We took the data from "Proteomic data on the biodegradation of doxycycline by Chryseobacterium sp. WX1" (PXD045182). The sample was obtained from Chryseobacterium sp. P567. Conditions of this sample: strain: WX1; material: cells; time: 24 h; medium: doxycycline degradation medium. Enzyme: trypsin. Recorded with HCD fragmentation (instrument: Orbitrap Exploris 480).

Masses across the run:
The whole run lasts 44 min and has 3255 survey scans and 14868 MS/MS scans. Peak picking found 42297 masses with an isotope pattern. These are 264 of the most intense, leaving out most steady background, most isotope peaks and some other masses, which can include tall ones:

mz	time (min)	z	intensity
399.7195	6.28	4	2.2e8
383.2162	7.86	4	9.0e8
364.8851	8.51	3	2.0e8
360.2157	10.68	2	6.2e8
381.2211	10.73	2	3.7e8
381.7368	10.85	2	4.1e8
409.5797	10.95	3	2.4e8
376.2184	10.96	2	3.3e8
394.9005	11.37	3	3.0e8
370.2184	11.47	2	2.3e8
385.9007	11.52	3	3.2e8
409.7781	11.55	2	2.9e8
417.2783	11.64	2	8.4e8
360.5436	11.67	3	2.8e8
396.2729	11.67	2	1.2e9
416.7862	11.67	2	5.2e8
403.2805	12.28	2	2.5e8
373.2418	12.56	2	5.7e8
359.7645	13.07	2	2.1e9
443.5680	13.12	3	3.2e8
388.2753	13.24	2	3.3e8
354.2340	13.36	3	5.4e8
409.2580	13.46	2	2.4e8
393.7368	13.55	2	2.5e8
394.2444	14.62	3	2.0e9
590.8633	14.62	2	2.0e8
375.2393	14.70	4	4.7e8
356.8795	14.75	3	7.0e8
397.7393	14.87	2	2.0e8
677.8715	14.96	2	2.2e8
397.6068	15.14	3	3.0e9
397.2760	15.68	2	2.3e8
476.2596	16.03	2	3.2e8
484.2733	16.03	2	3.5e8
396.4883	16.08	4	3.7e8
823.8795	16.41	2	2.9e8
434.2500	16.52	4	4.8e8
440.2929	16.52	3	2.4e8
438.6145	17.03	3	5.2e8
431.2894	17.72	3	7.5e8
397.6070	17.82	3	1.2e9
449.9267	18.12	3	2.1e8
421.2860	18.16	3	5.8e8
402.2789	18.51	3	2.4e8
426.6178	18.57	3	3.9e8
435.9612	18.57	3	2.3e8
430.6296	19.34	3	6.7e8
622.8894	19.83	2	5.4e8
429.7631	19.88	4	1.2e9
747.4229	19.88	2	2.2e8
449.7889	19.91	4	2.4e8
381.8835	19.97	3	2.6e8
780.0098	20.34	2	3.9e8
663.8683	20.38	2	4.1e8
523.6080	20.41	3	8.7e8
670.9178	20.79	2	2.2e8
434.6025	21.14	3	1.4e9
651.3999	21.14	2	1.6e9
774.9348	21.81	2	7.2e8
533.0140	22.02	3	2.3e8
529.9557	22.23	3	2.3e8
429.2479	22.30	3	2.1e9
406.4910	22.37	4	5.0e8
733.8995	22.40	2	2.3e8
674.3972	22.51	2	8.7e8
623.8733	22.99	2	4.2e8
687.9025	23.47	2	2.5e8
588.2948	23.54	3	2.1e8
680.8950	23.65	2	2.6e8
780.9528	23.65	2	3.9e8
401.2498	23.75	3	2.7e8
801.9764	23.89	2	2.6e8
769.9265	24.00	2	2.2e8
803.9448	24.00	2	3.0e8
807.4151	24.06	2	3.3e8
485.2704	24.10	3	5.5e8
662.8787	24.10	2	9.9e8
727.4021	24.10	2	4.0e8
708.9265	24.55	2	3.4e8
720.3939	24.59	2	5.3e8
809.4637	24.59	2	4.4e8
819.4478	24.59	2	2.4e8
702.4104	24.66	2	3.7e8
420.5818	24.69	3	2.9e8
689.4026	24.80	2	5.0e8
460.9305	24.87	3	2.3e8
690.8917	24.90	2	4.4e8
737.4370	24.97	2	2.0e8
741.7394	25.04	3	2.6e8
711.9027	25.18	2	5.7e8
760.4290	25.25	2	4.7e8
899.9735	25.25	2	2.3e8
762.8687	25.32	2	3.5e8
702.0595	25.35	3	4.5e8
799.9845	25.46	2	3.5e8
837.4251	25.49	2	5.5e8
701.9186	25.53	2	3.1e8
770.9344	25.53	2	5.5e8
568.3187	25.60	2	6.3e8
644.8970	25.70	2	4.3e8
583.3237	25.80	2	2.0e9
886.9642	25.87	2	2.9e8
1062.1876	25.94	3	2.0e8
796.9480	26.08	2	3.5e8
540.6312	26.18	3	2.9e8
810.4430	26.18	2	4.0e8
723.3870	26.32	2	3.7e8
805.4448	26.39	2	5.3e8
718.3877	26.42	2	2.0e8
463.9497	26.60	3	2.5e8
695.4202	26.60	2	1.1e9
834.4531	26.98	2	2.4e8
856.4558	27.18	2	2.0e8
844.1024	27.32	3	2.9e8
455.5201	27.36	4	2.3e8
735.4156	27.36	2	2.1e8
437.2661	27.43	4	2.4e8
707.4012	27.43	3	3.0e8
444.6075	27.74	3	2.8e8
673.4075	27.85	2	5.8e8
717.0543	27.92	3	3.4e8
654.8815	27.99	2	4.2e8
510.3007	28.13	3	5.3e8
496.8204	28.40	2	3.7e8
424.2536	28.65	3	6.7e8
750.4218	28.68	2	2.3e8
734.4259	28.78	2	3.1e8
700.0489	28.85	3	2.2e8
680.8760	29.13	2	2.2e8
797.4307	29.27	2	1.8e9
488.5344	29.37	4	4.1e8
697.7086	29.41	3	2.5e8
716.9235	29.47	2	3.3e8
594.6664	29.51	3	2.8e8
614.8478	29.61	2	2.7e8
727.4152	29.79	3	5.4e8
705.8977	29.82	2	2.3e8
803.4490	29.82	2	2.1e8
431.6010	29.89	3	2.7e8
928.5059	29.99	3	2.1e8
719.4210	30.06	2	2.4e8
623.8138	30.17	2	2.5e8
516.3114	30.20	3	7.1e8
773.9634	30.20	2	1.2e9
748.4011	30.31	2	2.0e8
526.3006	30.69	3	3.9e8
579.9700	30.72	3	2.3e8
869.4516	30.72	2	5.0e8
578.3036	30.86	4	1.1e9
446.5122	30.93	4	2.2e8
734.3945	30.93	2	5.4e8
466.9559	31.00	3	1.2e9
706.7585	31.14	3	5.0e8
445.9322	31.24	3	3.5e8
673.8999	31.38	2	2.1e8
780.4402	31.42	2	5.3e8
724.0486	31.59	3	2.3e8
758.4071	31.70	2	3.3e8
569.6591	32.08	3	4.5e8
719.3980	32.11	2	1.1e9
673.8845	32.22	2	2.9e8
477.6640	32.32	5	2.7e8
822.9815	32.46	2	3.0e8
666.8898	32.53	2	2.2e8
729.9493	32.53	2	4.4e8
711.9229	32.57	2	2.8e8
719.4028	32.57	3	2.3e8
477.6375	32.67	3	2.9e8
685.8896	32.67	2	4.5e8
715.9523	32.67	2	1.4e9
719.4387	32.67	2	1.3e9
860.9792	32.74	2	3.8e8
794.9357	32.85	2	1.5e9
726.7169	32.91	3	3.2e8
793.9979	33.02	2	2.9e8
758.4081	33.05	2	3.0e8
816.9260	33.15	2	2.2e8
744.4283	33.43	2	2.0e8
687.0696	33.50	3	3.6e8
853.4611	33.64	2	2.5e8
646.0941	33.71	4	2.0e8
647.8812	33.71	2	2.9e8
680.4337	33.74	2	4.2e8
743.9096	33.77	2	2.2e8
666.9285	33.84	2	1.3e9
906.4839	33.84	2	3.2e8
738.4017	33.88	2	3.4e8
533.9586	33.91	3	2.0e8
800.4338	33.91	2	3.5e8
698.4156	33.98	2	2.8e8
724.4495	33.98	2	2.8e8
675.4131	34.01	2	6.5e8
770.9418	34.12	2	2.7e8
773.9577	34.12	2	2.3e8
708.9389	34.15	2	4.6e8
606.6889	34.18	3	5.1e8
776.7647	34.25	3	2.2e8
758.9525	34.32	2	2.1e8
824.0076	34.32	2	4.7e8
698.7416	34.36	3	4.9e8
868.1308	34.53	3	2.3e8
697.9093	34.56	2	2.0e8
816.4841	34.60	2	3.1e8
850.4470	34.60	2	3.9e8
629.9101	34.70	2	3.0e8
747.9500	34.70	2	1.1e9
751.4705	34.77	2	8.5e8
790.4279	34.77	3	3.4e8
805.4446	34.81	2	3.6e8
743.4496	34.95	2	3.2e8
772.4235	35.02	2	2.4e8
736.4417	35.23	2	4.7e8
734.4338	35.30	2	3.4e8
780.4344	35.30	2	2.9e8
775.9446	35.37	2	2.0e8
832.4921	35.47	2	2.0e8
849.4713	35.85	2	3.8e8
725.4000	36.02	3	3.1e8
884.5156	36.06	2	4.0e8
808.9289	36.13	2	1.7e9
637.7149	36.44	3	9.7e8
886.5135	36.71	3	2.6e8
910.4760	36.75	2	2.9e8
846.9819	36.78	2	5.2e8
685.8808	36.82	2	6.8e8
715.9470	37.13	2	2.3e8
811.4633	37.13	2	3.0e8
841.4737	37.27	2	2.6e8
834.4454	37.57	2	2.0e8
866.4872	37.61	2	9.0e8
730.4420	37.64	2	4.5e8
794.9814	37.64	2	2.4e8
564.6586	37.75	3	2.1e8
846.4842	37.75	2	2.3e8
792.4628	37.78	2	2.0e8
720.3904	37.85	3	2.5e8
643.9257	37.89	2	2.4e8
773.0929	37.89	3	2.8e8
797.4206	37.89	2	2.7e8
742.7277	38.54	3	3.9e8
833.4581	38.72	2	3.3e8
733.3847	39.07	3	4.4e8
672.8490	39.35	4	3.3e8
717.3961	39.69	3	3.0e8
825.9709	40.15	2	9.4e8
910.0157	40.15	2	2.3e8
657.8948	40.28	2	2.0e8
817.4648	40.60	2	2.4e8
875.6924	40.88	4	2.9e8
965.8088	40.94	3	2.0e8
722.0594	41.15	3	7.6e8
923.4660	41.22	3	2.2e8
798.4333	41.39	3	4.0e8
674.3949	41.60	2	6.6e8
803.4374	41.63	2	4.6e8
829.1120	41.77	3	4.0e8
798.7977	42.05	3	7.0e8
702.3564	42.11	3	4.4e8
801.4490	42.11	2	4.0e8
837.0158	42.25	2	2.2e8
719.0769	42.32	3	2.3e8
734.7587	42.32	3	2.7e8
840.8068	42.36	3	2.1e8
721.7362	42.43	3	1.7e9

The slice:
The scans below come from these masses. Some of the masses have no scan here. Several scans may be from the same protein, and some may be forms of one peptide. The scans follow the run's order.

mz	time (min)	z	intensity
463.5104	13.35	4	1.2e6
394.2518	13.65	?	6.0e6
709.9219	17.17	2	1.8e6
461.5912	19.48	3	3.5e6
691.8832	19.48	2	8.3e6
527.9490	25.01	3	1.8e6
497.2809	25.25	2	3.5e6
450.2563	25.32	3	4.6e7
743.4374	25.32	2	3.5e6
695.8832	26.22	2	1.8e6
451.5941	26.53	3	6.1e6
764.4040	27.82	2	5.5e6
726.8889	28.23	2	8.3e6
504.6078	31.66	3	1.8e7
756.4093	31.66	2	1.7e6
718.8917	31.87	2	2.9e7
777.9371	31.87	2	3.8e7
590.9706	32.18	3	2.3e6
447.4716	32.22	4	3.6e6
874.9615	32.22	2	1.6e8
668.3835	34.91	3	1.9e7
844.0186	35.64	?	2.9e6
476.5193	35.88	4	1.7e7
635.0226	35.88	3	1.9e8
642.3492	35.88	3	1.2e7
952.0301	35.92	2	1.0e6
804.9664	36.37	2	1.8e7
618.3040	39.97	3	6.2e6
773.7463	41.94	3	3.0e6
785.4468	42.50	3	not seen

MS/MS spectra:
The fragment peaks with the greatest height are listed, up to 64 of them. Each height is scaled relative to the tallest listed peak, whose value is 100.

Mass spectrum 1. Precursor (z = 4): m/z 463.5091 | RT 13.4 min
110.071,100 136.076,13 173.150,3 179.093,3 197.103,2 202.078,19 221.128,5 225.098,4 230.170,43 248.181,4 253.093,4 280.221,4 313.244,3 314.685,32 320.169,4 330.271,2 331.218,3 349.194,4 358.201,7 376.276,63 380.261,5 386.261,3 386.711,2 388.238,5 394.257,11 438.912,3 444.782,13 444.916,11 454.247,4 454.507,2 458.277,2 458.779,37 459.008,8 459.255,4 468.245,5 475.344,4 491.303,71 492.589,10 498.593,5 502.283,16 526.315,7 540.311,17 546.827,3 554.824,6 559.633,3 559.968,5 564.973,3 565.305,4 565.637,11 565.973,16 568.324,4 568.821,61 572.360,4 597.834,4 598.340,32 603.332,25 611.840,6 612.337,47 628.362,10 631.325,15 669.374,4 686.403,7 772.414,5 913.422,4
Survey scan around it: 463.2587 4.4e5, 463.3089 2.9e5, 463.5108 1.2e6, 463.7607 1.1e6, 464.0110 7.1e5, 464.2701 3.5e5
Identified fragments:
376.276,y1 +K[TMT6plex]
491.303,y2 +D
628.362,y3 +H
314.685,y3²⁺
358.201,y4²⁺ +S
772.414,y5 +G
386.711,y5²⁺
468.245,y6²⁺ +Y
394.257,b3²⁺ +[TMT6plex]-K[TMT6plex]AE
458.779,b4²⁺ +E
540.311,b5²⁺ +Y
568.821,b6²⁺ +G
612.337,b7²⁺ +S
454.247,b8³⁺ +H
492.589,b9³⁺ +D
349.194,y4-H2O²⁺
603.332,b7-H2O²⁺
459.008,prec-H2O⁴⁺
459.255,prec-NH3⁴⁺
197.103,int(SH-CO)
225.098,int(SH)
253.093,int(HD)
110.071,imm. H
136.076,imm. Y
230.170,intact tag
Top hit: [TMT6plex]-K[TMT6plex]AEEYGSHDK[TMT6plex] (confidence 0.99)
Source protein: Isocitrate dehydrogenase [NADP] (EG352_06005, A0AAD1DVL9, Chryseobacterium indologenes)

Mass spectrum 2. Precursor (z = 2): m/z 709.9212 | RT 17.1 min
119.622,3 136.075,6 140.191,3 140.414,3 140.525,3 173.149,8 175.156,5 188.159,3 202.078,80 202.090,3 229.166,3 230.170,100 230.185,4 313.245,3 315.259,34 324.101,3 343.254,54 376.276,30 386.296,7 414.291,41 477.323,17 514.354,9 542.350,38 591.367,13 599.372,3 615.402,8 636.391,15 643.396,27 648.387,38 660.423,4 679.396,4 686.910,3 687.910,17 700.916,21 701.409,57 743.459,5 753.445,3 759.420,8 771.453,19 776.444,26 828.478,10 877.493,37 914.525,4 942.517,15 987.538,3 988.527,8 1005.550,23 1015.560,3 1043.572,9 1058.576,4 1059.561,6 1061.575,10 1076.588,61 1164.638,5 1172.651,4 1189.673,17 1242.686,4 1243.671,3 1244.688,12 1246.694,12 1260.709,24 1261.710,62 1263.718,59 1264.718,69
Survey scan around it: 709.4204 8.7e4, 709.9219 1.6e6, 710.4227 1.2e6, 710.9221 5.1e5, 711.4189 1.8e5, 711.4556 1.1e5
Identified fragments:
376.276,y1 +K[TMT6plex]
477.323,y2 +T
591.367,y3 +N
648.387,y4 +G
776.444,y5 +Q
877.493,y6 +T
1005.550,y7 +Q
1076.588,y8 +A
343.254,b1 +[TMT6plex]-L
414.291,b2 +A
542.350,b3 +Q
643.396,b4 +T
771.453,b5 +Q
828.478,b6 +G
942.517,b7 +N
1043.572,b8 +T
759.420,y5-NH3
987.538,y7-H2O
988.527,y7-NH3
1058.576,y8-H2O
1059.561,y8-NH3
753.445,b5-H2O
315.259,a1
386.296,a2
514.354,a3
615.402,a4
743.459,a5
914.525,a7
700.916,prec-H2O²⁺
701.409,prec-NH3²⁺
230.170,intact tag
Top hit: [TMT6plex]-LAQTQGNTK[TMT6plex] (confidence 0.99)
Source protein: a variant or close relative of Isocitrate dehydrogenase [NADP] (EG352_06005, A0AAD1DVL9, Chryseobacterium indologenes)

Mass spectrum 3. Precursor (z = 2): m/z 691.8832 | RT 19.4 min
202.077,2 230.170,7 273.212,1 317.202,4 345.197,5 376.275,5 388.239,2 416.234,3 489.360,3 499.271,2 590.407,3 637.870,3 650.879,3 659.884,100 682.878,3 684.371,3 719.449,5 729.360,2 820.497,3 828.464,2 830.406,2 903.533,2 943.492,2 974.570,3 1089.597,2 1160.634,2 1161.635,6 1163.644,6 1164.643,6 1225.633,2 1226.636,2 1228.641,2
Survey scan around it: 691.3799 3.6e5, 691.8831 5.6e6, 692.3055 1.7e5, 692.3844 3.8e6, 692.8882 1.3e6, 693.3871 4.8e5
Identified fragments:
376.275,y1 +K[TMT6plex]
489.360,y2 +L
590.407,y3 +T
719.449,y4 +E
820.497,y5 +T
345.197,b1 +[TMT6plex]-D
416.234,b2 +A
903.533,y6-CH4SO
974.570,y7-CH4SO
499.271,b3-CH4SO
729.360,b5-CH4SO
830.406,b6-CH4SO
943.492,b7-CH4SO
317.202,a1
388.239,a2
659.884,prec-CH4SO²⁺
682.878,prec-H2O²⁺
230.170,intact tag
Top hit: [TMT6plex]-DAM[Oxidation]TETLK[TMT6plex] (confidence 0.99)
Source protein: Isocitrate dehydrogenase [NADP] (EG352_06005, A0AAD1DVL9, Chryseobacterium indologenes)

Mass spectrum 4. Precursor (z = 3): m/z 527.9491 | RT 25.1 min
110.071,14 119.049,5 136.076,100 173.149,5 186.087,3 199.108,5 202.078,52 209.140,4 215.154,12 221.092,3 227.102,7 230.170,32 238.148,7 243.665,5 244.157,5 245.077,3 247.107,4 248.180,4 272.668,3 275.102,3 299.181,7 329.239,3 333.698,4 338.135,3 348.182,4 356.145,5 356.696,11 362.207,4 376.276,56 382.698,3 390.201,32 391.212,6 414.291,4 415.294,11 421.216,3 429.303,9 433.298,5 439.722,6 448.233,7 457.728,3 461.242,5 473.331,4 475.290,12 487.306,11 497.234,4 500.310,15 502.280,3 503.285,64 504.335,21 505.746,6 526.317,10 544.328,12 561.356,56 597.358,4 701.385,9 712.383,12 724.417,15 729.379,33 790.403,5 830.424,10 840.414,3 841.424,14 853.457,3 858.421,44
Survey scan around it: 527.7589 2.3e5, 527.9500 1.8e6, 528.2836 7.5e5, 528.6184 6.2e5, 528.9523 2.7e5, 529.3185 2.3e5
Identified fragments:
376.276,y1 +K[TMT6plex]
504.335,y2 +Q
561.356,y3 +G
724.417,y4 +Y
853.457,y5 +E
390.201,b1 +[TMT6plex]-C[Carbamidomethyl]
503.285,b2 +L
729.379,b4 +PE
858.421,b5 +E
487.306,y2-NH3
244.157,y2-NH3²⁺
544.328,y3-NH3
272.668,y3-NH3²⁺
840.414,b5-H2O
362.207,a1
475.290,a2
701.385,a4
830.424,a5
186.087,int(GQ)
199.108,int(PE-CO)
221.092,int(YG)
227.102,int(PE)
338.135,int(PEE-H2O)
356.145,int(PEE)
136.076,imm. Y
230.170,intact tag
Top hit: [TMT6plex]-C[Carbamidomethyl]LPEEYGQK[TMT6plex] (confidence 0.99)
Source protein: 2-isopropylmalate synthase (EU348_10975, A0A411DMU7, Chryseobacterium indologenes)

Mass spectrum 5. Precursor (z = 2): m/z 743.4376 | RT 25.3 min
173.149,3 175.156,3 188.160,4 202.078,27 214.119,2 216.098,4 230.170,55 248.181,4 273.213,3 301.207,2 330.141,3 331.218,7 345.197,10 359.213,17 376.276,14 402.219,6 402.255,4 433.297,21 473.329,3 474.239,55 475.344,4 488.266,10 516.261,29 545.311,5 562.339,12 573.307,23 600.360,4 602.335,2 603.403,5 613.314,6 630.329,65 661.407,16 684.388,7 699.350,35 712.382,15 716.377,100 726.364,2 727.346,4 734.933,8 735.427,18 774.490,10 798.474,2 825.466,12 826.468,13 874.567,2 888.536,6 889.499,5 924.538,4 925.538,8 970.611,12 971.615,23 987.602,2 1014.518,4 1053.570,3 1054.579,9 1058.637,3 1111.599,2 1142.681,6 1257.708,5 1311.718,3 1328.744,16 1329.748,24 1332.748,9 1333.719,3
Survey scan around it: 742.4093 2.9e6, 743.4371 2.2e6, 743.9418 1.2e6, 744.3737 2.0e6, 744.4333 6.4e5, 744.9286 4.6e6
Identified fragments:
376.276,y1 +K[TMT6plex]
433.297,y2 +G
562.339,y3 +E
661.407,y4 +V
774.490,y5 +I
970.611,y7 +PV
345.197,b1 +[TMT6plex]-D
402.219,b2 +G
516.261,b3 +N
613.314,b4 +P
712.382,b5 +V
825.466,b6 +I
924.538,b7 +V
1053.570,b8 +E
545.311,y3-NH3
488.266,a3
684.388,a5
230.170,intact tag
Top hit: [TMT6plex]-DGNPVIVEGK[TMT6plex] (confidence 0.99)
Source protein: Chorismate synthase (aroC, A0A411DKH2, Chryseobacterium indologenes)

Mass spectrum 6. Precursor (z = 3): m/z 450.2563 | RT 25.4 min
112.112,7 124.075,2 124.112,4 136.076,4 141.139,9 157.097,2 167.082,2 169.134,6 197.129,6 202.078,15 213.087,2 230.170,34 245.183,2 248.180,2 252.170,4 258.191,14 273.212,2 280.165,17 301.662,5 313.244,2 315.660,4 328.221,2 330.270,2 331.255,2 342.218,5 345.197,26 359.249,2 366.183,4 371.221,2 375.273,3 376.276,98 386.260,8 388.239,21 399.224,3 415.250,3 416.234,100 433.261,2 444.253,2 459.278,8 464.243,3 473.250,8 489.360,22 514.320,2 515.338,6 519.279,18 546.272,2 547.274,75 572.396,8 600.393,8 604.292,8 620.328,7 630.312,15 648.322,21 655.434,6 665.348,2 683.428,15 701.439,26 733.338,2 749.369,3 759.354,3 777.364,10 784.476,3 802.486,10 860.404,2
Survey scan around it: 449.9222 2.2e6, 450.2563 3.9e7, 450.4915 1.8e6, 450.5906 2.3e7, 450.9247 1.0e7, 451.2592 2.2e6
Compared with scan 3, this peptide measures about 34.00 Da lighter. Shared peaks include scan 3's b1, b2, y1 and y2.
Identified fragments:
376.276,y1 +K[TMT6plex]
489.360,y2 +L
245.183,y2²⁺
572.396,y3 +T[Dehydrated]
701.439,y4 +E
802.486,y5 +T
345.197,b1 +[TMT6plex]-D
416.234,b2 +A
547.274,b3 +M
648.322,b4 +T
777.364,b5 +E
860.404,b6 +T[Dehydrated]
359.249,y1-NH3
683.428,y4-H2O
342.218,y4-H2O²⁺
784.476,y5-H2O
630.312,b4-H2O
759.354,b5-H2O
388.239,a2
519.279,a3
620.328,a4
749.369,a5
444.253,prec-H2O³⁺
169.134,int(T[Dehydrated]L-CO)
197.129,int(T[Dehydrated]L)
213.087,int(ET[Dehydrated])
230.170,intact tag
Top hit: [TMT6plex]-DAMTET[Dehydrated]LK[TMT6plex] (confidence 0.90)
Source protein: Isocitrate dehydrogenase [NADP] (EG352_06005, A0AAD1DVL9, Chryseobacterium indologenes)

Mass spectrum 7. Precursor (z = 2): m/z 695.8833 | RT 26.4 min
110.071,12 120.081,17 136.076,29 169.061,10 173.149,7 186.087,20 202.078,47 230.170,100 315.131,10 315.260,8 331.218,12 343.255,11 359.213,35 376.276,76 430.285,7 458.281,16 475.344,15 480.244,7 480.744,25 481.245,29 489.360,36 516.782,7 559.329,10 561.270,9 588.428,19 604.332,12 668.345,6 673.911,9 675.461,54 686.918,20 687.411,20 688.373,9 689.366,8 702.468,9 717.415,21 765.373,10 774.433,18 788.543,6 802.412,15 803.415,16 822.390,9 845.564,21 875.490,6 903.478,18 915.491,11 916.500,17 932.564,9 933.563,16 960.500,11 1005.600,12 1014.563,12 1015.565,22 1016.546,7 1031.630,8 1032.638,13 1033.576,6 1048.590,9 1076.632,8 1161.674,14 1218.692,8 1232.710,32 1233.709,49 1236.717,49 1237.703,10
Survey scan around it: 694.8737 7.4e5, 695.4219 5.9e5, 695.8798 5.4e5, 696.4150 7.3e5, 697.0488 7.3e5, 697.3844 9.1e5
Identified fragments:
376.276,y1 +K[TMT6plex]
489.360,y2 +L
588.428,y3 +V
675.461,y4 +S
788.543,y5 +I
845.564,y6 +G
1005.600,y7 +C[Carbamidomethyl]
1076.632,y8 +A
186.087,b2 +GQ
315.131,b3 +E
169.061,b2-NH3
230.170,intact tag
Top hit: GQEAC[Carbamidomethyl]GISVLK[TMT6plex] (confidence 0.99)
Source protein: Amidophosphoribosyltransferase (purF, A0A411DMR0, Chryseobacterium indologenes)

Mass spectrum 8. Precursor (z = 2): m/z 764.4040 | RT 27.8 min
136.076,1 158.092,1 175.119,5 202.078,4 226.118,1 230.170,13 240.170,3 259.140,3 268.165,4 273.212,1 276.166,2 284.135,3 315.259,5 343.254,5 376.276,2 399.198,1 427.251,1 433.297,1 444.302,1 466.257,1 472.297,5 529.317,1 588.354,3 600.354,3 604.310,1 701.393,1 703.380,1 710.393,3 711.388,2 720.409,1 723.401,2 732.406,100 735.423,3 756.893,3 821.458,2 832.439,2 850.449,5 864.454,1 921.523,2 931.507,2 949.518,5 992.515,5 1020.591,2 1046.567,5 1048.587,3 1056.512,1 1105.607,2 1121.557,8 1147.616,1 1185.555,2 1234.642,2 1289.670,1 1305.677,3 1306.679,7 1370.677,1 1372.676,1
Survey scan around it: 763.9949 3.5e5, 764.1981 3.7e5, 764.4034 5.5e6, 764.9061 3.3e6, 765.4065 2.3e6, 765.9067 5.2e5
Identified fragments:
175.119,y1 +R
276.166,y2 +T
1056.512,y10
1185.555,y11 +E
343.254,b1 +[TMT6plex]-I
472.297,b2 +E
529.317,b3 +G
600.354,b4 +A
850.449,b6 +YS
949.518,b7 +V
1048.587,b8 +V
1105.607,b9 +G
158.092,y1-NH3
259.140,y2-NH3
701.393,y7-CH4SO
864.454,y8-CH4SO
992.515,y10-CH4SO
1121.557,y11-CH4SO
832.439,b6-H2O
931.507,b7-H2O
1234.642,b10-H2O
315.259,a1
444.302,a2
921.523,a7
1020.591,a8
732.406,prec-CH4SO²⁺
136.076,imm. Y
230.170,intact tag
Top hit: [TMT6plex]-IEGAYSVVGM[Oxidation]TR (confidence 0.99)
Source protein: Amidophosphoribosyltransferase (purF, A0A411DMR0, Chryseobacterium indologenes)

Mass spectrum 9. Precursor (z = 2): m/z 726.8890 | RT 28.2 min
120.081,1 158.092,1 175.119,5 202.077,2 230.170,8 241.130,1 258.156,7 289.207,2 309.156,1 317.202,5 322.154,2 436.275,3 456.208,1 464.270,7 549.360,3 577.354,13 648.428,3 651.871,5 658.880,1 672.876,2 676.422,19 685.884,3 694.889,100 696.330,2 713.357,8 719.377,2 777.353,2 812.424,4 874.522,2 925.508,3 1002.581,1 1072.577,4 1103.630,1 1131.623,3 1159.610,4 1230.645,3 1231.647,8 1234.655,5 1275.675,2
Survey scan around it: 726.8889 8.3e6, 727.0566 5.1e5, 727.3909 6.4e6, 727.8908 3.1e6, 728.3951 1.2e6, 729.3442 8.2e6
Identified fragments:
175.119,y1 +R
322.154,y2 +M[Oxidation]
777.353,y6
317.202,b1 +[TMT6plex]-S
464.270,b2 +F
577.354,b3 +I
676.422,b4 +V
874.522,b6 +PT
1002.581,b7 +Q
1131.623,b8 +E
158.092,y1-NH3
258.156,y2-CH4SO
713.357,y6-CH4SO
812.424,y7-CH4SO
925.508,y8-CH4SO
1072.577,y9-CH4SO
289.207,a1
436.275,a2
549.360,a3
648.428,a4
1103.630,a8
694.889,prec-CH4SO²⁺
456.208,int(PTQE)
120.081,imm. F
230.170,intact tag
Top hit: [TMT6plex]-SFIVPTQEM[Oxidation]R (confidence 0.99)
Source protein: Amidophosphoribosyltransferase (purF, A0A411DMR0, Chryseobacterium indologenes)

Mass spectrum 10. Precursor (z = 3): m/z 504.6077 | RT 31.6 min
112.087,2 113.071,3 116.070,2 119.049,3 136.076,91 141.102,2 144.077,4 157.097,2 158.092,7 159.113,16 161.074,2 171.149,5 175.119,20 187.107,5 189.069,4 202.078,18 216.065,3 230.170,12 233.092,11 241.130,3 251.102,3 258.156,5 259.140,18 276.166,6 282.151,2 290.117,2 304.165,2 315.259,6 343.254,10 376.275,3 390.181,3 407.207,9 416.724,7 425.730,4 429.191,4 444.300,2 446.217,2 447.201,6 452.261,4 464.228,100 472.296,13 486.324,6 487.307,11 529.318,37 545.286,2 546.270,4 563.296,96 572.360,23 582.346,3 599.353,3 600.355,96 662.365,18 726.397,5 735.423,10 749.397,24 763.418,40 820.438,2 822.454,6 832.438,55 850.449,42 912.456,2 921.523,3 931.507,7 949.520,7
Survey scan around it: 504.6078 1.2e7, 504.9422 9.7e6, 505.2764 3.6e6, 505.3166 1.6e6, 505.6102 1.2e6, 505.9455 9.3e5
Relative to scan 8, the neutral mass is about 15.99 Da lighter. Shared peaks include scan 8's b1, b2, b3, b4, b6, b7, y1 and y2.
Identified fragments:
175.119,y1 +R
276.166,y2 +T
407.207,y3 +M
464.228,y4 +G
563.296,y5 +V
282.151,y5²⁺
662.365,y6 +V
749.397,y7 +S
912.456,y8 +Y
343.254,b1 +[TMT6plex]-I
472.296,b2 +E
529.318,b3 +G
600.355,b4 +A
763.418,b5 +Y
850.449,b6 +S
949.520,b7 +V
158.092,y1-NH3
258.156,y2-H2O
259.140,y2-NH3
390.181,y3-NH3
446.217,y4-H2O
447.201,y4-NH3
545.286,y5-H2O
546.270,y5-NH3
582.346,b4-H2O
832.438,b6-H2O
931.507,b7-H2O
315.259,a1
444.300,a2
572.360,a4
735.423,a5
822.454,a6
921.523,a7
157.097,int(VG)
159.113,int(SV-CO)
161.074,int(GM-CO)
187.107,int(SV)
189.069,int(GM)
233.092,int(YS-H2O)
251.102,int(YS)
290.117,int(GMT)
112.087,imm. R-NH3
136.076,imm. Y
230.170,intact tag
Top hit: [TMT6plex]-IEGAYSVVGMTR (confidence 0.99)
Source protein: Amidophosphoribosyltransferase (purF, A0A411DMR0, Chryseobacterium indologenes)

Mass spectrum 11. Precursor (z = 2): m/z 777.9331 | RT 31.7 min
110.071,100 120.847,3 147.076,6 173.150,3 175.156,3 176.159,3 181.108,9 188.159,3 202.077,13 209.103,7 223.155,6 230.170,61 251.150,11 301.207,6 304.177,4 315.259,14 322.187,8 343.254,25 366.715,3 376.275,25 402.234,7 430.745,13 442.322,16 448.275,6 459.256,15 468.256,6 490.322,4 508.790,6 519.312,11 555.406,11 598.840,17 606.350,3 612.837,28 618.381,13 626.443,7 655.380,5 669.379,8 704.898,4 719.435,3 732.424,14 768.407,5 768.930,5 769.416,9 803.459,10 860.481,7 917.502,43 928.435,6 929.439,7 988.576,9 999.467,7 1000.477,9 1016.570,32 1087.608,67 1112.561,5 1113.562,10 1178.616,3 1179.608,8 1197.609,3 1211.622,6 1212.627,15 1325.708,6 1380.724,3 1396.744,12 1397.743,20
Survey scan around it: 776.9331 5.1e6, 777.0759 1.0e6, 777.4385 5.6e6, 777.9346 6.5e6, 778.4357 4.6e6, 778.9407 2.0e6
Identified fragments:
147.076,y1 +Q
468.256,y4 +HLA
301.207,b1 +[TMT6plex]-A
448.275,b2 +F
519.312,b3 +A
618.381,b4 +V
732.424,b5 +N
803.459,b6 +A
860.481,b7 +G
917.502,b8 +G
1016.570,b9 +V
1087.608,b10 +A
612.837,b11²⁺ +H
669.379,b12²⁺ +L
704.898,b13²⁺ +A
988.576,a9
768.930,prec-H2O²⁺
769.416,prec-NH3²⁺
181.108,int(AH-CO)
209.103,int(AH)
223.155,int(HL-CO)
251.150,int(HL)
322.187,int(AHL)
110.071,imm. H
230.170,intact tag
Top hit: [TMT6plex]-AFAVNAGGVAHLAQ (confidence 0.99)
Source protein: dTDP-4-dehydrorhamnose reductase (rfbD, A0A411DNR5, Chryseobacterium indologenes)

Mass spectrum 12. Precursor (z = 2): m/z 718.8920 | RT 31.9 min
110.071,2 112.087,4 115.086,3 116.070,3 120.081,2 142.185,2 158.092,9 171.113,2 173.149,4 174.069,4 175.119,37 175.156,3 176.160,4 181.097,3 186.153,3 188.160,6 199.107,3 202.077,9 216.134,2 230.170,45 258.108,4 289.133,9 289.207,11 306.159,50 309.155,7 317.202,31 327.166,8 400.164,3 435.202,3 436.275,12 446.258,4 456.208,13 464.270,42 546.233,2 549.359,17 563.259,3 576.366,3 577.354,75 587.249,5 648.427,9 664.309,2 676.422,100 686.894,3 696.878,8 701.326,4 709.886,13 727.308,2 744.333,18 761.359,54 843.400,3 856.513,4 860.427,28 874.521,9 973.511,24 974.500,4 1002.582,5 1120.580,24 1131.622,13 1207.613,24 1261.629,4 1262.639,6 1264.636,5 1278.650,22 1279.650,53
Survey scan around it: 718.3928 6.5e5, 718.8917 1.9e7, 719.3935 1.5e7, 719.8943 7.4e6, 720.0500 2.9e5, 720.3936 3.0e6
Compared with scan 9, the neutral mass is about 15.99 Da lighter. The peaks in common include scan 9's b1, b2, b3, b4, b6, b7, b8 and y1. Shifted by that mass: scan 9's y2 to 306.159, y6 to 761.359.
Identified fragments:
175.119,y1 +R
306.159,y2 +M
435.202,y3 +E
563.259,y4 +Q
664.309,y5 +T
761.359,y6 +P
860.427,y7 +V
973.511,y8 +I
1120.580,y9 +F
317.202,b1 +[TMT6plex]-S
464.270,b2 +F
577.354,b3 +I
676.422,b4 +V
874.521,b6 +PT
1002.582,b7 +Q
1131.622,b8 +E
158.092,y1-NH3
289.133,y2-NH3
546.233,y4-NH3
744.333,y6-NH3
843.400,y7-NH3
446.258,b2-H2O
856.513,b6-H2O
289.207,a1
436.275,a2
549.359,a3
648.427,a4
709.886,prec-H2O²⁺
171.113,int(PT-CO)
181.097,int(PT-H2O)
199.107,int(PT)
258.108,int(QE)
309.155,int(PTQ-H2O)
327.166,int(PTQ)
456.208,int(PTQE)
587.249,int(PTQEM)
112.087,imm. R-NH3
120.081,imm. F
230.170,intact tag
Top hit: [TMT6plex]-SFIVPTQEMR (confidence 0.99)
Source protein: Amidophosphoribosyltransferase (purF, A0A411DMR0, Chryseobacterium indologenes)

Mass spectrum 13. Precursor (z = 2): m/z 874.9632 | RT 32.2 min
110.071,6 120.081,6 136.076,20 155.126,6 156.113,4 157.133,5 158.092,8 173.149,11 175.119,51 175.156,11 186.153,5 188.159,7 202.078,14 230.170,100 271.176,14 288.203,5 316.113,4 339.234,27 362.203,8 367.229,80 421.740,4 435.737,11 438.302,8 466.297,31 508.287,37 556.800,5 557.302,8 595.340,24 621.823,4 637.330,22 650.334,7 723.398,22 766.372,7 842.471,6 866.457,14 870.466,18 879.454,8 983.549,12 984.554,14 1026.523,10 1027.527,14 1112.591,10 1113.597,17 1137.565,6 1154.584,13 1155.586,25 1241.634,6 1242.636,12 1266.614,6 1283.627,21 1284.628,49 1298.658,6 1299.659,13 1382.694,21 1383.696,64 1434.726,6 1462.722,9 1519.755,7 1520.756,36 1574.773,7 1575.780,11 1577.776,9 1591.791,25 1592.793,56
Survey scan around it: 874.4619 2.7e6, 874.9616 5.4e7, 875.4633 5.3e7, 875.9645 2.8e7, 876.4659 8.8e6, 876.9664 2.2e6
Identified fragments:
175.119,y1 +R
288.203,y2 +L
508.287,y4 +GY
637.330,y5 +E
766.372,y6 +E
879.454,y7 +L
1026.523,y8 +F
1154.584,y9 +Q
1283.627,y10 +E
1382.694,y11 +V
367.229,b1 +[TMT6plex]-H
466.297,b2 +V
595.340,b3 +E
723.398,b4 +Q
870.466,b5 +F
983.549,b6 +L
1112.591,b7 +E
556.800,b7²⁺
1241.634,b8 +E
1298.658,b9 +G
158.092,y1-NH3
271.176,y2-NH3
1137.565,y9-NH3
339.234,a1
438.302,a2
842.471,a5
316.113,int(EEG)
110.071,imm. H
120.081,imm. F
136.076,imm. Y
230.170,intact tag
984.554,b6 iso1
Top hit: [TMT6plex]-HVEQFLEEGYLR (confidence 0.50); or [TMT6plex]-HVEQFIEEGYLR (confidence 0.50)
Source protein: Isocitrate dehydrogenase [NADP] (EG352_06005, A0AAD1DVL9, Chryseobacterium indologenes)

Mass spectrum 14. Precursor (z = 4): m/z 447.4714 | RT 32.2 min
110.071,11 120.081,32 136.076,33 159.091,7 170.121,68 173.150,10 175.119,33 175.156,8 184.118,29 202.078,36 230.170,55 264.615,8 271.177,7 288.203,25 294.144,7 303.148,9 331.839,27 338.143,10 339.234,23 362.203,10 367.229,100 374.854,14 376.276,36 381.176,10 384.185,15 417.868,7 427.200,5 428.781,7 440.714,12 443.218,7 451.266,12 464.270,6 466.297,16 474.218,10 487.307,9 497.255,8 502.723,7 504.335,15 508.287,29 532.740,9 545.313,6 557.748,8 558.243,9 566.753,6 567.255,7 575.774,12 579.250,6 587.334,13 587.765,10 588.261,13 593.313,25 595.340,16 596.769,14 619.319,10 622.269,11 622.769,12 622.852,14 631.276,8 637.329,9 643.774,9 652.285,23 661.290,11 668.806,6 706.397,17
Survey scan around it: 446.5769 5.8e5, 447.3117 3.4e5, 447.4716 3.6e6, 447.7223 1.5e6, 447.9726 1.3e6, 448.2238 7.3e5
Identified fragments:
175.119,y1 +R
288.203,y2 +L
451.266,y3 +Y
508.287,y4 +G
637.329,y5 +E
532.740,y8²⁺ +FLE[Cation:Ca]
596.769,y9²⁺ +Q
661.290,y10²⁺ +E
367.229,b1 +[TMT6plex]-H
184.118,b1²⁺
466.297,b2 +V
595.340,b3 +E
362.203,b4²⁺ +Q
575.774,b7²⁺ +FLE[Cation:Ca]
668.806,b9²⁺ +EG
271.177,y2-NH3
619.319,y5-H2O
587.765,y9-H2O²⁺
588.261,y9-NH3²⁺
652.285,y10-H2O²⁺
567.255,b7-NH3²⁺
339.234,a1
443.218,prec-NH3⁴⁺
110.071,imm. H
120.081,imm. F
136.076,imm. Y
230.170,intact tag
Top hit: [TMT6plex]-HVEQFLEEGYLR plus a calcium ion in place of two protons (+37.947 Da), site not determined (confidence 0.45); or [TMT6plex]-HVEQFIEEGYLR, carrying a calcium ion in place of two protons (+37.947 Da) at an undetermined site (confidence 0.45)
Source protein: Isocitrate dehydrogenase [NADP] (EG352_06005, A0AAD1DVL9, Chryseobacterium indologenes)

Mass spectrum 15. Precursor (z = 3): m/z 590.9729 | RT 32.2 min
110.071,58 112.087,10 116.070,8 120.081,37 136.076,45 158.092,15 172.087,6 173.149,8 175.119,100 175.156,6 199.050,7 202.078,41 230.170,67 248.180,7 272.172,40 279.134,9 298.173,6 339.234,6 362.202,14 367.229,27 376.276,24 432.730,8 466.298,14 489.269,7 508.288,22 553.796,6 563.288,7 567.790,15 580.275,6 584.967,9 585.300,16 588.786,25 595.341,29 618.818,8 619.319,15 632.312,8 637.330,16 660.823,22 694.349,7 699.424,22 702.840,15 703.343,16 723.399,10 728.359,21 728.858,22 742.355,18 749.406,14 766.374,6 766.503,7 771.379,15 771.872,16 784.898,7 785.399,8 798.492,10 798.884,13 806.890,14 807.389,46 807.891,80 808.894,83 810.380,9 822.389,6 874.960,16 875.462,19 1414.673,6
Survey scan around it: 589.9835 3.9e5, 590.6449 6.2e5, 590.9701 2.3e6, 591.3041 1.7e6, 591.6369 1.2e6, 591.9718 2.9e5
Identified fragments:
175.119,y1 +R
508.288,y4 +GYL
637.330,y5 +E
588.786,y9²⁺
702.840,y11²⁺ +VE
367.229,b1 +[TMT6plex]-H
466.298,b2 +V
595.341,b3 +E
298.173,b3²⁺
723.399,b4 +Q
362.202,b4²⁺
567.790,b7²⁺ +FLE[Cation:Na]
632.312,b8²⁺ +E
660.823,b9²⁺ +G
742.355,b10²⁺ +Y
158.092,y1-NH3
619.319,y5-H2O
580.275,y9-NH3²⁺
339.234,a1
584.967,prec-H2O³⁺
585.300,prec-NH3³⁺
110.071,imm. H
112.087,imm. R-NH3
120.081,imm. F
136.076,imm. Y
230.170,intact tag
703.343,y11²⁺ iso1
Top hit: [TMT6plex]-HVEQFLEEGYLR, carrying a sodium ion in place of a proton (+21.982 Da) at an undetermined site (confidence 0.45); or [TMT6plex]-HVEQFIEEGYLR with a sodium ion in place of a proton (+21.982 Da); the site is not settled (confidence 0.45)
Source protein: Isocitrate dehydrogenase [NADP] (EG352_06005, A0AAD1DVL9, Chryseobacterium indologenes)

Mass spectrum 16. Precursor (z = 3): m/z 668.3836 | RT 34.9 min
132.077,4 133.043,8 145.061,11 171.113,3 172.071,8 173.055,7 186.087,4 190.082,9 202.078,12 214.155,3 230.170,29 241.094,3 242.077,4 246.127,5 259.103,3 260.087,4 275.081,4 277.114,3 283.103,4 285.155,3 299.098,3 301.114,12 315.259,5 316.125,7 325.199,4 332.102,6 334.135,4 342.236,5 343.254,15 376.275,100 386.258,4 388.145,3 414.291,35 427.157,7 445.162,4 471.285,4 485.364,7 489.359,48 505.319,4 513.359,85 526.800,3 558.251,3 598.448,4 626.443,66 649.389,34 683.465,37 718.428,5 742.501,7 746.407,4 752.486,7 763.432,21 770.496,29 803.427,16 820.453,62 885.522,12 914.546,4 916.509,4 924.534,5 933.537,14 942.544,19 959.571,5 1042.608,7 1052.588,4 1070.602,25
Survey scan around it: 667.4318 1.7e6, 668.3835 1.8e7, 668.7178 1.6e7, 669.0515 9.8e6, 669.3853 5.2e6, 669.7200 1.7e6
Identified fragments:
376.275,y1 +K[TMT6plex]
489.359,y2 +I
649.389,y3 +C[Carbamidomethyl]
325.199,y3²⁺
763.432,y4 +N
820.453,y5 +G
933.537,y6 +L
343.254,b1 +[TMT6plex]-I
414.291,b2 +A
513.359,b3 +V
626.443,b4 +I
683.465,b5 +G
770.496,b6 +S
885.522,b7 +N[Deamidated]
942.544,b8 +G
1070.602,b9 +Q
746.407,y4-NH3
803.427,y5-NH3
916.509,y6-NH3
752.486,b6-H2O
924.534,b8-H2O
1052.588,b9-H2O
315.259,a1
485.364,a3
598.448,a4
742.501,a6
914.546,a8
1042.608,a9
145.061,int(GS)
171.113,int(AV)
172.071,int(GN)
173.055,int(N[Deamidated]G)
186.087,int(GQ)
242.077,int(GSN[Deamidated]-H2O)
260.087,int(GSN[Deamidated])
275.081,int(NC[Carbamidomethyl])
285.155,int(LGN)
301.114,int(N[Deamidated]GQ)
332.102,int(GNC[Carbamidomethyl])
388.145,int(SN[Deamidated]GQ)
133.043,imm. C(cam)
230.170,intact tag
Top hit: [TMT6plex]-IAVIGSN[Deamidated]GQLGNC[Carbamidomethyl]IK[TMT6plex] (confidence 0.99)
Source protein: dTDP-4-dehydrorhamnose reductase (rfbD, A0A411DNR5, Chryseobacterium indologenes)

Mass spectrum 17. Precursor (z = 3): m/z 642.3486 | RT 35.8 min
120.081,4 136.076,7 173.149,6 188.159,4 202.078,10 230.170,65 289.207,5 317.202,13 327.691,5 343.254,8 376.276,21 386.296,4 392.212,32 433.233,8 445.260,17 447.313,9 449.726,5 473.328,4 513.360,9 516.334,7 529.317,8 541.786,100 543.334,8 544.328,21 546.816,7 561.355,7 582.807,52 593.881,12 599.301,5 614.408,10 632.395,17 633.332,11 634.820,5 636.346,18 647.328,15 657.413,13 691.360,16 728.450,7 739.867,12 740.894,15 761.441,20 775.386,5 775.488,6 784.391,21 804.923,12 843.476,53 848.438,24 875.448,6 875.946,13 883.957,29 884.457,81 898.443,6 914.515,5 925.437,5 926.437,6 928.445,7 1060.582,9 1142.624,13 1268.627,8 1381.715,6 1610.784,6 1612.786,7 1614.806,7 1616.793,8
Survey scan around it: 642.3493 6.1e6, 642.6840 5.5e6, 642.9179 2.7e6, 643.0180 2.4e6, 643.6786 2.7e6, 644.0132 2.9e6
Identified fragments:
376.276,y1 +K[TMT6plex]
447.313,y2 +A
561.355,y3 +N
632.395,y4 +A
392.212,y5²⁺ +E[Cation:Na]
898.443,y6 +D
449.726,y6²⁺
541.786,y8²⁺ +AL
599.301,y9²⁺ +D
1268.627,y10 +A
634.820,y10²⁺
1381.715,y11 +L
691.360,y11²⁺
740.894,y12²⁺ +V
804.923,y13²⁺ +Q
317.202,b1 +[TMT6plex]-S
445.260,b2 +Q
544.328,b3 +V
657.413,b4 +L
728.450,b5 +A
843.476,b6 +D
914.515,b7 +A
1142.624,b9 +LD
289.207,a1
516.334,a3
636.346,prec-H2O³⁺
230.170,intact tag
Top hit: [TMT6plex]-SQVLADALDEANAK[TMT6plex], carrying a sodium ion in place of a proton (+21.982 Da) at an undetermined site (confidence 0.90)
Source protein: Isocitrate dehydrogenase [NADP] (EG352_06005, A0AAD1DVL9, Chryseobacterium indologenes)

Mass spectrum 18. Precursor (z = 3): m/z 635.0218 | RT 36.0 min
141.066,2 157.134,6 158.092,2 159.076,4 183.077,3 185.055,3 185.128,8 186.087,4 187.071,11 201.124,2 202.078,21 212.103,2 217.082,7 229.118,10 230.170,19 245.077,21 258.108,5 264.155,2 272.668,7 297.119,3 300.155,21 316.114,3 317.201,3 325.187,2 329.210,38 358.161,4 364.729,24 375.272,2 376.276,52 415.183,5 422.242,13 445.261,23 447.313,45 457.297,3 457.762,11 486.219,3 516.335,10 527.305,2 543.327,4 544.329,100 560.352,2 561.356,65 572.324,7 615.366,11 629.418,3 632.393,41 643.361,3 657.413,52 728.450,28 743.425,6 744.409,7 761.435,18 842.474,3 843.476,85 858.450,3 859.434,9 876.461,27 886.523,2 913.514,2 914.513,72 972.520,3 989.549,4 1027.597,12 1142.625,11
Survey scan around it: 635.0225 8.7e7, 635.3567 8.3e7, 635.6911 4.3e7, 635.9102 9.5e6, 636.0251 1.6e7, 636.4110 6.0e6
Against scan 17, the neutral mass is about 21.98 Da lighter. Shared peaks include that scan's b5, b6, b7, b9, y1, y2, y3 and y4. Moved by the same mass: that scan's y6 to 876.461.
Identified fragments:
376.276,y1 +K[TMT6plex]
447.313,y2 +A
561.356,y3 +N
632.393,y4 +A
761.435,y5 +E
876.461,y6 +D
989.549,y7 +L
317.201,b1 +[TMT6plex]-S
445.261,b2 +Q
544.329,b3 +V
657.413,b4 +L
728.450,b5 +A
843.476,b6 +D
914.513,b7 +A
1027.597,b8 +L
1142.625,b9 +D
272.668,y3-NH3²⁺
615.366,y4-NH3
743.425,y5-H2O
744.409,y5-NH3
858.450,y6-H2O
859.434,y6-NH3
972.520,y7-NH3
527.305,b3-NH3
516.335,a3
629.418,a4
886.523,a7
157.134,int(LA-CO)
158.092,int(AN-CO)
159.076,int(AD-CO)
185.128,int(LA)
186.087,int(AN)
187.071,int(AD)
201.124,int(LD-CO)
217.082,int(DE-CO)
229.118,int(LD)
245.077,int(DE)
258.108,int(ADA)
300.155,int(LAD)
316.114,int(DEA)
358.161,int(LDE)
415.183,int(DALD)
230.170,intact tag
Top hit: [TMT6plex]-SQVLADALDEANAK[TMT6plex] (confidence 0.99)
Source protein: Isocitrate dehydrogenase [NADP] (EG352_06005, A0AAD1DVL9, Chryseobacterium indologenes)

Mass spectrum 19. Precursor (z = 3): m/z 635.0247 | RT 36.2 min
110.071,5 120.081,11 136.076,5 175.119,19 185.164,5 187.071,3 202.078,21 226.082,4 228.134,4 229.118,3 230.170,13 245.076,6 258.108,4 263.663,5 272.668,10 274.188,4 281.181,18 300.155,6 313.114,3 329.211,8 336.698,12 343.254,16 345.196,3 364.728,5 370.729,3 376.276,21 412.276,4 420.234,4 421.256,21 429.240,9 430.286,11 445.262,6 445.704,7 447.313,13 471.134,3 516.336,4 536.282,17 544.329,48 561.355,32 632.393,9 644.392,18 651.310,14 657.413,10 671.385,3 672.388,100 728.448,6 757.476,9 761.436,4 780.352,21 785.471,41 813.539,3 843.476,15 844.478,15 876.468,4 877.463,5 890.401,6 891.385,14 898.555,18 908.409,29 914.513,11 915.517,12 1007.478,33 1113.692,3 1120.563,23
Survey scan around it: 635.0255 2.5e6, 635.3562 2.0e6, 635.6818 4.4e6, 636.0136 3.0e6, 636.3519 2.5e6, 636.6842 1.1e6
The same precursor as scan 18 and at about the same time. Recurring here: that scan's b6, b7, y1, y2, y3, y4, y5 and y6.
Identified fragments:
376.276,y1 +K[TMT6plex]
447.313,y2 +A
561.355,y3 +N
281.181,y3²⁺
632.393,y4 +A
761.436,y5 +E
876.468,y6 +D
445.262,b2 +[TMT6plex]-SQ
544.329,b3 +V
657.413,b4 +L
728.448,b5 +A
843.476,b6 +D
914.513,b7 +A
430.286,y2-NH3
272.668,y3-NH3²⁺
516.336,a3
258.108,int(ADA)
300.155,int(LAD)
230.170,intact tag
844.478,b6 iso1
915.517,b7 iso1
Top hit: [TMT6plex]-SQVLADALDEANAK[TMT6plex] (confidence 0.99)
Source protein: Isocitrate dehydrogenase [NADP] (EG352_06005, A0AAD1DVL9, Chryseobacterium indologenes)

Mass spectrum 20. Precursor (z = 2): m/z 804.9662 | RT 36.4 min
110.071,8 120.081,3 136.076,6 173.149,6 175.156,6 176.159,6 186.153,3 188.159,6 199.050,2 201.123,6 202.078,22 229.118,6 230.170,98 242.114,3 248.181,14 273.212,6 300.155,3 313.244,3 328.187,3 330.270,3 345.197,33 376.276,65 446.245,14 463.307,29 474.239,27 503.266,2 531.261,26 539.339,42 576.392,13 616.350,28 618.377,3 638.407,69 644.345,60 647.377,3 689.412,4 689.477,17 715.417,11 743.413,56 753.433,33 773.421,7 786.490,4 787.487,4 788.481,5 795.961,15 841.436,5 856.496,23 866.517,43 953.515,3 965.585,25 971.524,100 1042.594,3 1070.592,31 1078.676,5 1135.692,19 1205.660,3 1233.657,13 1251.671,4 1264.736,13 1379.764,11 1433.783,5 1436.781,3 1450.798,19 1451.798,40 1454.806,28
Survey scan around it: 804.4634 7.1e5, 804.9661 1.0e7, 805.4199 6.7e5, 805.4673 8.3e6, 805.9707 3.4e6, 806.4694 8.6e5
Identified fragments:
376.276,y1 +K[TMT6plex]
539.339,y2 +Y
638.407,y3 +V
753.433,y4 +D
866.517,y5 +L
965.585,y6 +V
1078.676,y7 +L
1135.692,y8 +G
1264.736,y9 +E
345.197,b1 +[TMT6plex]-D
474.239,b2 +E
531.261,b3 +G
644.345,b4 +L
743.413,b5 +V
856.496,b6 +L
971.524,b7 +D
1070.592,b8 +V
1233.657,b9 +Y
953.515,b7-H2O
446.245,a2
503.266,a3
616.350,a4
715.417,a5
1042.594,a8
1205.660,a9
795.961,prec-H2O²⁺
201.123,int(LD-CO)
229.118,int(LD)
300.155,int(EGL)
328.187,int(VLD)
136.076,imm. Y
230.170,intact tag
Top hit: [TMT6plex]-DEGLVLDVYK[TMT6plex] (confidence 0.99)
Source protein: Amidophosphoribosyltransferase (purF, A0A411DMR0, Chryseobacterium indologenes)

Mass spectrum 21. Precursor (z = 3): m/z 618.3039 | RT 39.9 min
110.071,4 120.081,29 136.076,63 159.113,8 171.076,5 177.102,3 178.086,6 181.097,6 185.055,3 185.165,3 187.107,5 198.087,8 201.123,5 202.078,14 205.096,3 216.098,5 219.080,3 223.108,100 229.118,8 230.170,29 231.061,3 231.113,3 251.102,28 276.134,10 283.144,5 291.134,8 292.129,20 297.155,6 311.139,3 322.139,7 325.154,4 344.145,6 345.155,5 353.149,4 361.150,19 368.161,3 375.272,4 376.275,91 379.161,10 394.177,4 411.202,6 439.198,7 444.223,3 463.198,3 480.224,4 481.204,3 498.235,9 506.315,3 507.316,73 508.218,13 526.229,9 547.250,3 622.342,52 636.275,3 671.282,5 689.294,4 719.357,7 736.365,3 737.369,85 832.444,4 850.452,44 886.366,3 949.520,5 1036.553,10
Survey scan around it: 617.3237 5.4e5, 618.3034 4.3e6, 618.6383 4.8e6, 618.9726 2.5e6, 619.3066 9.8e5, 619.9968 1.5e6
Identified fragments:
376.275,y1 +K[TMT6plex]
507.316,y2 +M
622.342,y3 +D
737.369,y4 +D
850.452,y5 +I
949.520,y6 +V
1036.553,y7 +S
251.102,b2 +SY
322.139,b3 +A
379.161,b4 +G
526.229,b5 +F
689.294,b6 +Y
719.357,y4-H2O
832.444,y5-H2O
361.150,b4-H2O
508.218,b5-H2O
671.282,b6-H2O
886.366,b8-H2O
223.108,a2
498.235,a5
159.113,int(SV-CO)
177.102,int(GF-CO)
187.107,int(SV)
198.087,int(QS-H2O)
201.123,int(ID-CO)
205.096,int(GF)
216.098,int(QS)
229.118,int(ID)
231.061,int(DD)
276.134,int(AGF)
283.144,int(FY-CO)
292.129,int(YQ)
311.139,int(FY)
344.145,int(IDD)
368.161,int(GFY)
439.198,int(FYQ)
120.081,imm. F
136.076,imm. Y
230.170,intact tag
Top hit: SYAGFYQSVIDDMK[TMT6plex] (confidence 0.99)
Source protein: Isocitrate dehydrogenase [NADP] (EG352_06005, A0AAD1DVL9, Chryseobacterium indologenes)

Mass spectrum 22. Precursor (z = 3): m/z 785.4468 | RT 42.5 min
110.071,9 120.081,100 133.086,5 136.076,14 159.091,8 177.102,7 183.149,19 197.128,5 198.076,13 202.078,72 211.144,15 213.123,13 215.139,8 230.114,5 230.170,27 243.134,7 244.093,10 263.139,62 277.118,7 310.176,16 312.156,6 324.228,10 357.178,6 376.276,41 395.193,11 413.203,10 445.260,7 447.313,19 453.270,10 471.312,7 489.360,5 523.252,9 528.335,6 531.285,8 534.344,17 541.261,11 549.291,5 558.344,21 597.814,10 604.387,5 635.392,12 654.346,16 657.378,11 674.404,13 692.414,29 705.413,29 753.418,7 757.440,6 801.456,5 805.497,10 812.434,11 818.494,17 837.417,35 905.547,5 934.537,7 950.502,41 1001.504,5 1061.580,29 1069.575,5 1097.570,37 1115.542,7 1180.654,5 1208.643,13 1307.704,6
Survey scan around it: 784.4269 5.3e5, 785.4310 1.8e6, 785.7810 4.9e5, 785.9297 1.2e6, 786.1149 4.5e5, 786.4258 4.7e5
Identified fragments:
376.276,y1 +K[TMT6plex]
447.313,y2 +A
534.344,y3 +S
635.392,y4 +T
692.414,y5 +G
805.497,y6 +L
934.537,y7 +E
837.417,b5
950.502,b6 +L
1097.570,b7 +F
1307.704,b9 +PI
674.404,y5-H2O
1069.575,a7
324.228,int(PIL)
453.270,int(PILE)
120.081,imm. F
136.076,imm. Y
230.170,intact tag
Top hit: [TMT6plex]-DYLTDLFPILELGTSAK[TMT6plex] (confidence 0.99)
Source protein: Isocitrate dehydrogenase [NADP] (EG352_06005, A0AAD1DVL9, Chryseobacterium indologenes)

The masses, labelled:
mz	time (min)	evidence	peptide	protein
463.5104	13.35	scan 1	[TMT6plex]-K[TMT6plex]AEEYGSHDK[TMT6plex]	Isocitrate dehydrogenase [NADP] (A0AAD1DVL9)
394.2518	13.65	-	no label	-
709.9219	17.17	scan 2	[TMT6plex]-LAQTQGNTK[TMT6plex]	a variant or close relative of Isocitrate dehydrogenase [NADP] (A0AAD1DVL9)
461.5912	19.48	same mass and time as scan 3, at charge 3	[TMT6plex]-DAM[Oxidation]TETLK[TMT6plex]	Isocitrate dehydrogenase [NADP] (A0AAD1DVL9)
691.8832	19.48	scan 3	[TMT6plex]-DAM[Oxidation]TETLK[TMT6plex]	Isocitrate dehydrogenase [NADP] (A0AAD1DVL9)
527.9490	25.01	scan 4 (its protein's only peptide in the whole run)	[TMT6plex]-C[Carbamidomethyl]LPEEYGQK[TMT6plex]	2-isopropylmalate synthase (A0A411DMU7) (rests on one peptide)
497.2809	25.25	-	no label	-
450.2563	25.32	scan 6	[TMT6plex]-DAMTET[Dehydrated]LK[TMT6plex]	Isocitrate dehydrogenase [NADP] (A0AAD1DVL9)
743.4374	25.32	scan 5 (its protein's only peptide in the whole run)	[TMT6plex]-DGNPVIVEGK[TMT6plex]	aroC (rests on one peptide)
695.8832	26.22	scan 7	GQEAC[Carbamidomethyl]GISVLK[TMT6plex]	purF
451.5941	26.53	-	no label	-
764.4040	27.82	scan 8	[TMT6plex]-IEGAYSVVGM[Oxidation]TR	purF
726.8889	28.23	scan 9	[TMT6plex]-SFIVPTQEM[Oxidation]R	purF
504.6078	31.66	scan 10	[TMT6plex]-IEGAYSVVGMTR	purF
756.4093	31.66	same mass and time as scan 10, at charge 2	[TMT6plex]-IEGAYSVVGMTR	purF
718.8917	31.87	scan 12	[TMT6plex]-SFIVPTQEMR	purF
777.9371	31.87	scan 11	[TMT6plex]-AFAVNAGGVAHLAQ	rfbD
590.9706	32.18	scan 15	[TMT6plex]-HVEQFLEEGYLR with a sodium ion in place of a proton (+21.982 Da); the site is not settled (I or L uncertain)	Isocitrate dehydrogenase [NADP] (A0AAD1DVL9)
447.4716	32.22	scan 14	[TMT6plex]-HVEQFLEEGYLR and a calcium ion in place of two protons (+37.947 Da), position not fixed by the fragments (I or L uncertain)	Isocitrate dehydrogenase [NADP] (A0AAD1DVL9)
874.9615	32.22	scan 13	[TMT6plex]-HVEQFLEEGYLR (I or L uncertain)	Isocitrate dehydrogenase [NADP] (A0AAD1DVL9)
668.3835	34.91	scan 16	[TMT6plex]-IAVIGSN[Deamidated]GQLGNC[Carbamidomethyl]IK[TMT6plex]	rfbD
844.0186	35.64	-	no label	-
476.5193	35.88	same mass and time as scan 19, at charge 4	[TMT6plex]-SQVLADALDEANAK[TMT6plex]	Isocitrate dehydrogenase [NADP] (A0AAD1DVL9)
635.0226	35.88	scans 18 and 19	[TMT6plex]-SQVLADALDEANAK[TMT6plex]	Isocitrate dehydrogenase [NADP] (A0AAD1DVL9)
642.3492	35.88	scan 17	[TMT6plex]-SQVLADALDEANAK[TMT6plex] plus a sodium ion in place of a proton (+21.982 Da), site not determined	Isocitrate dehydrogenase [NADP] (A0AAD1DVL9)
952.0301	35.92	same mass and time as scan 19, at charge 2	[TMT6plex]-SQVLADALDEANAK[TMT6plex]	Isocitrate dehydrogenase [NADP] (A0AAD1DVL9)
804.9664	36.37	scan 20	[TMT6plex]-DEGLVLDVYK[TMT6plex]	purF
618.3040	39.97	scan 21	SYAGFYQSVIDDMK[TMT6plex]	Isocitrate dehydrogenase [NADP] (A0AAD1DVL9)
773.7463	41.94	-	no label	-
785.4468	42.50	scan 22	[TMT6plex]-DYLTDLFPILELGTSAK[TMT6plex]	Isocitrate dehydrogenase [NADP] (A0AAD1DVL9)

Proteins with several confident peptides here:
- Scans 1, 2, 3, 6, 13, 14, 15, 17, 18, 19, 21 and 22: 7 peptides of Isocitrate dehydrogenase [NADP] (EG352_06005, A0AAD1DVL9, Chryseobacterium indologenes) or of its close relatives.
- Scans 7, 8, 9, 10, 12 and 20: 4 peptides of Amidophosphoribosyltransferase (purF, A0A411DMR0, Chryseobacterium indologenes). These scans cover residues 68-78, 87-96, 197-208 and 360-369 of its 499 residues.
- Scans 11 and 16: 2 peptides of dTDP-4-dehydrorhamnose reductase (rfbD, A0A411DNR5, Chryseobacterium indologenes). These scans cover residues 4-18 and 77-90 of its 287 residues.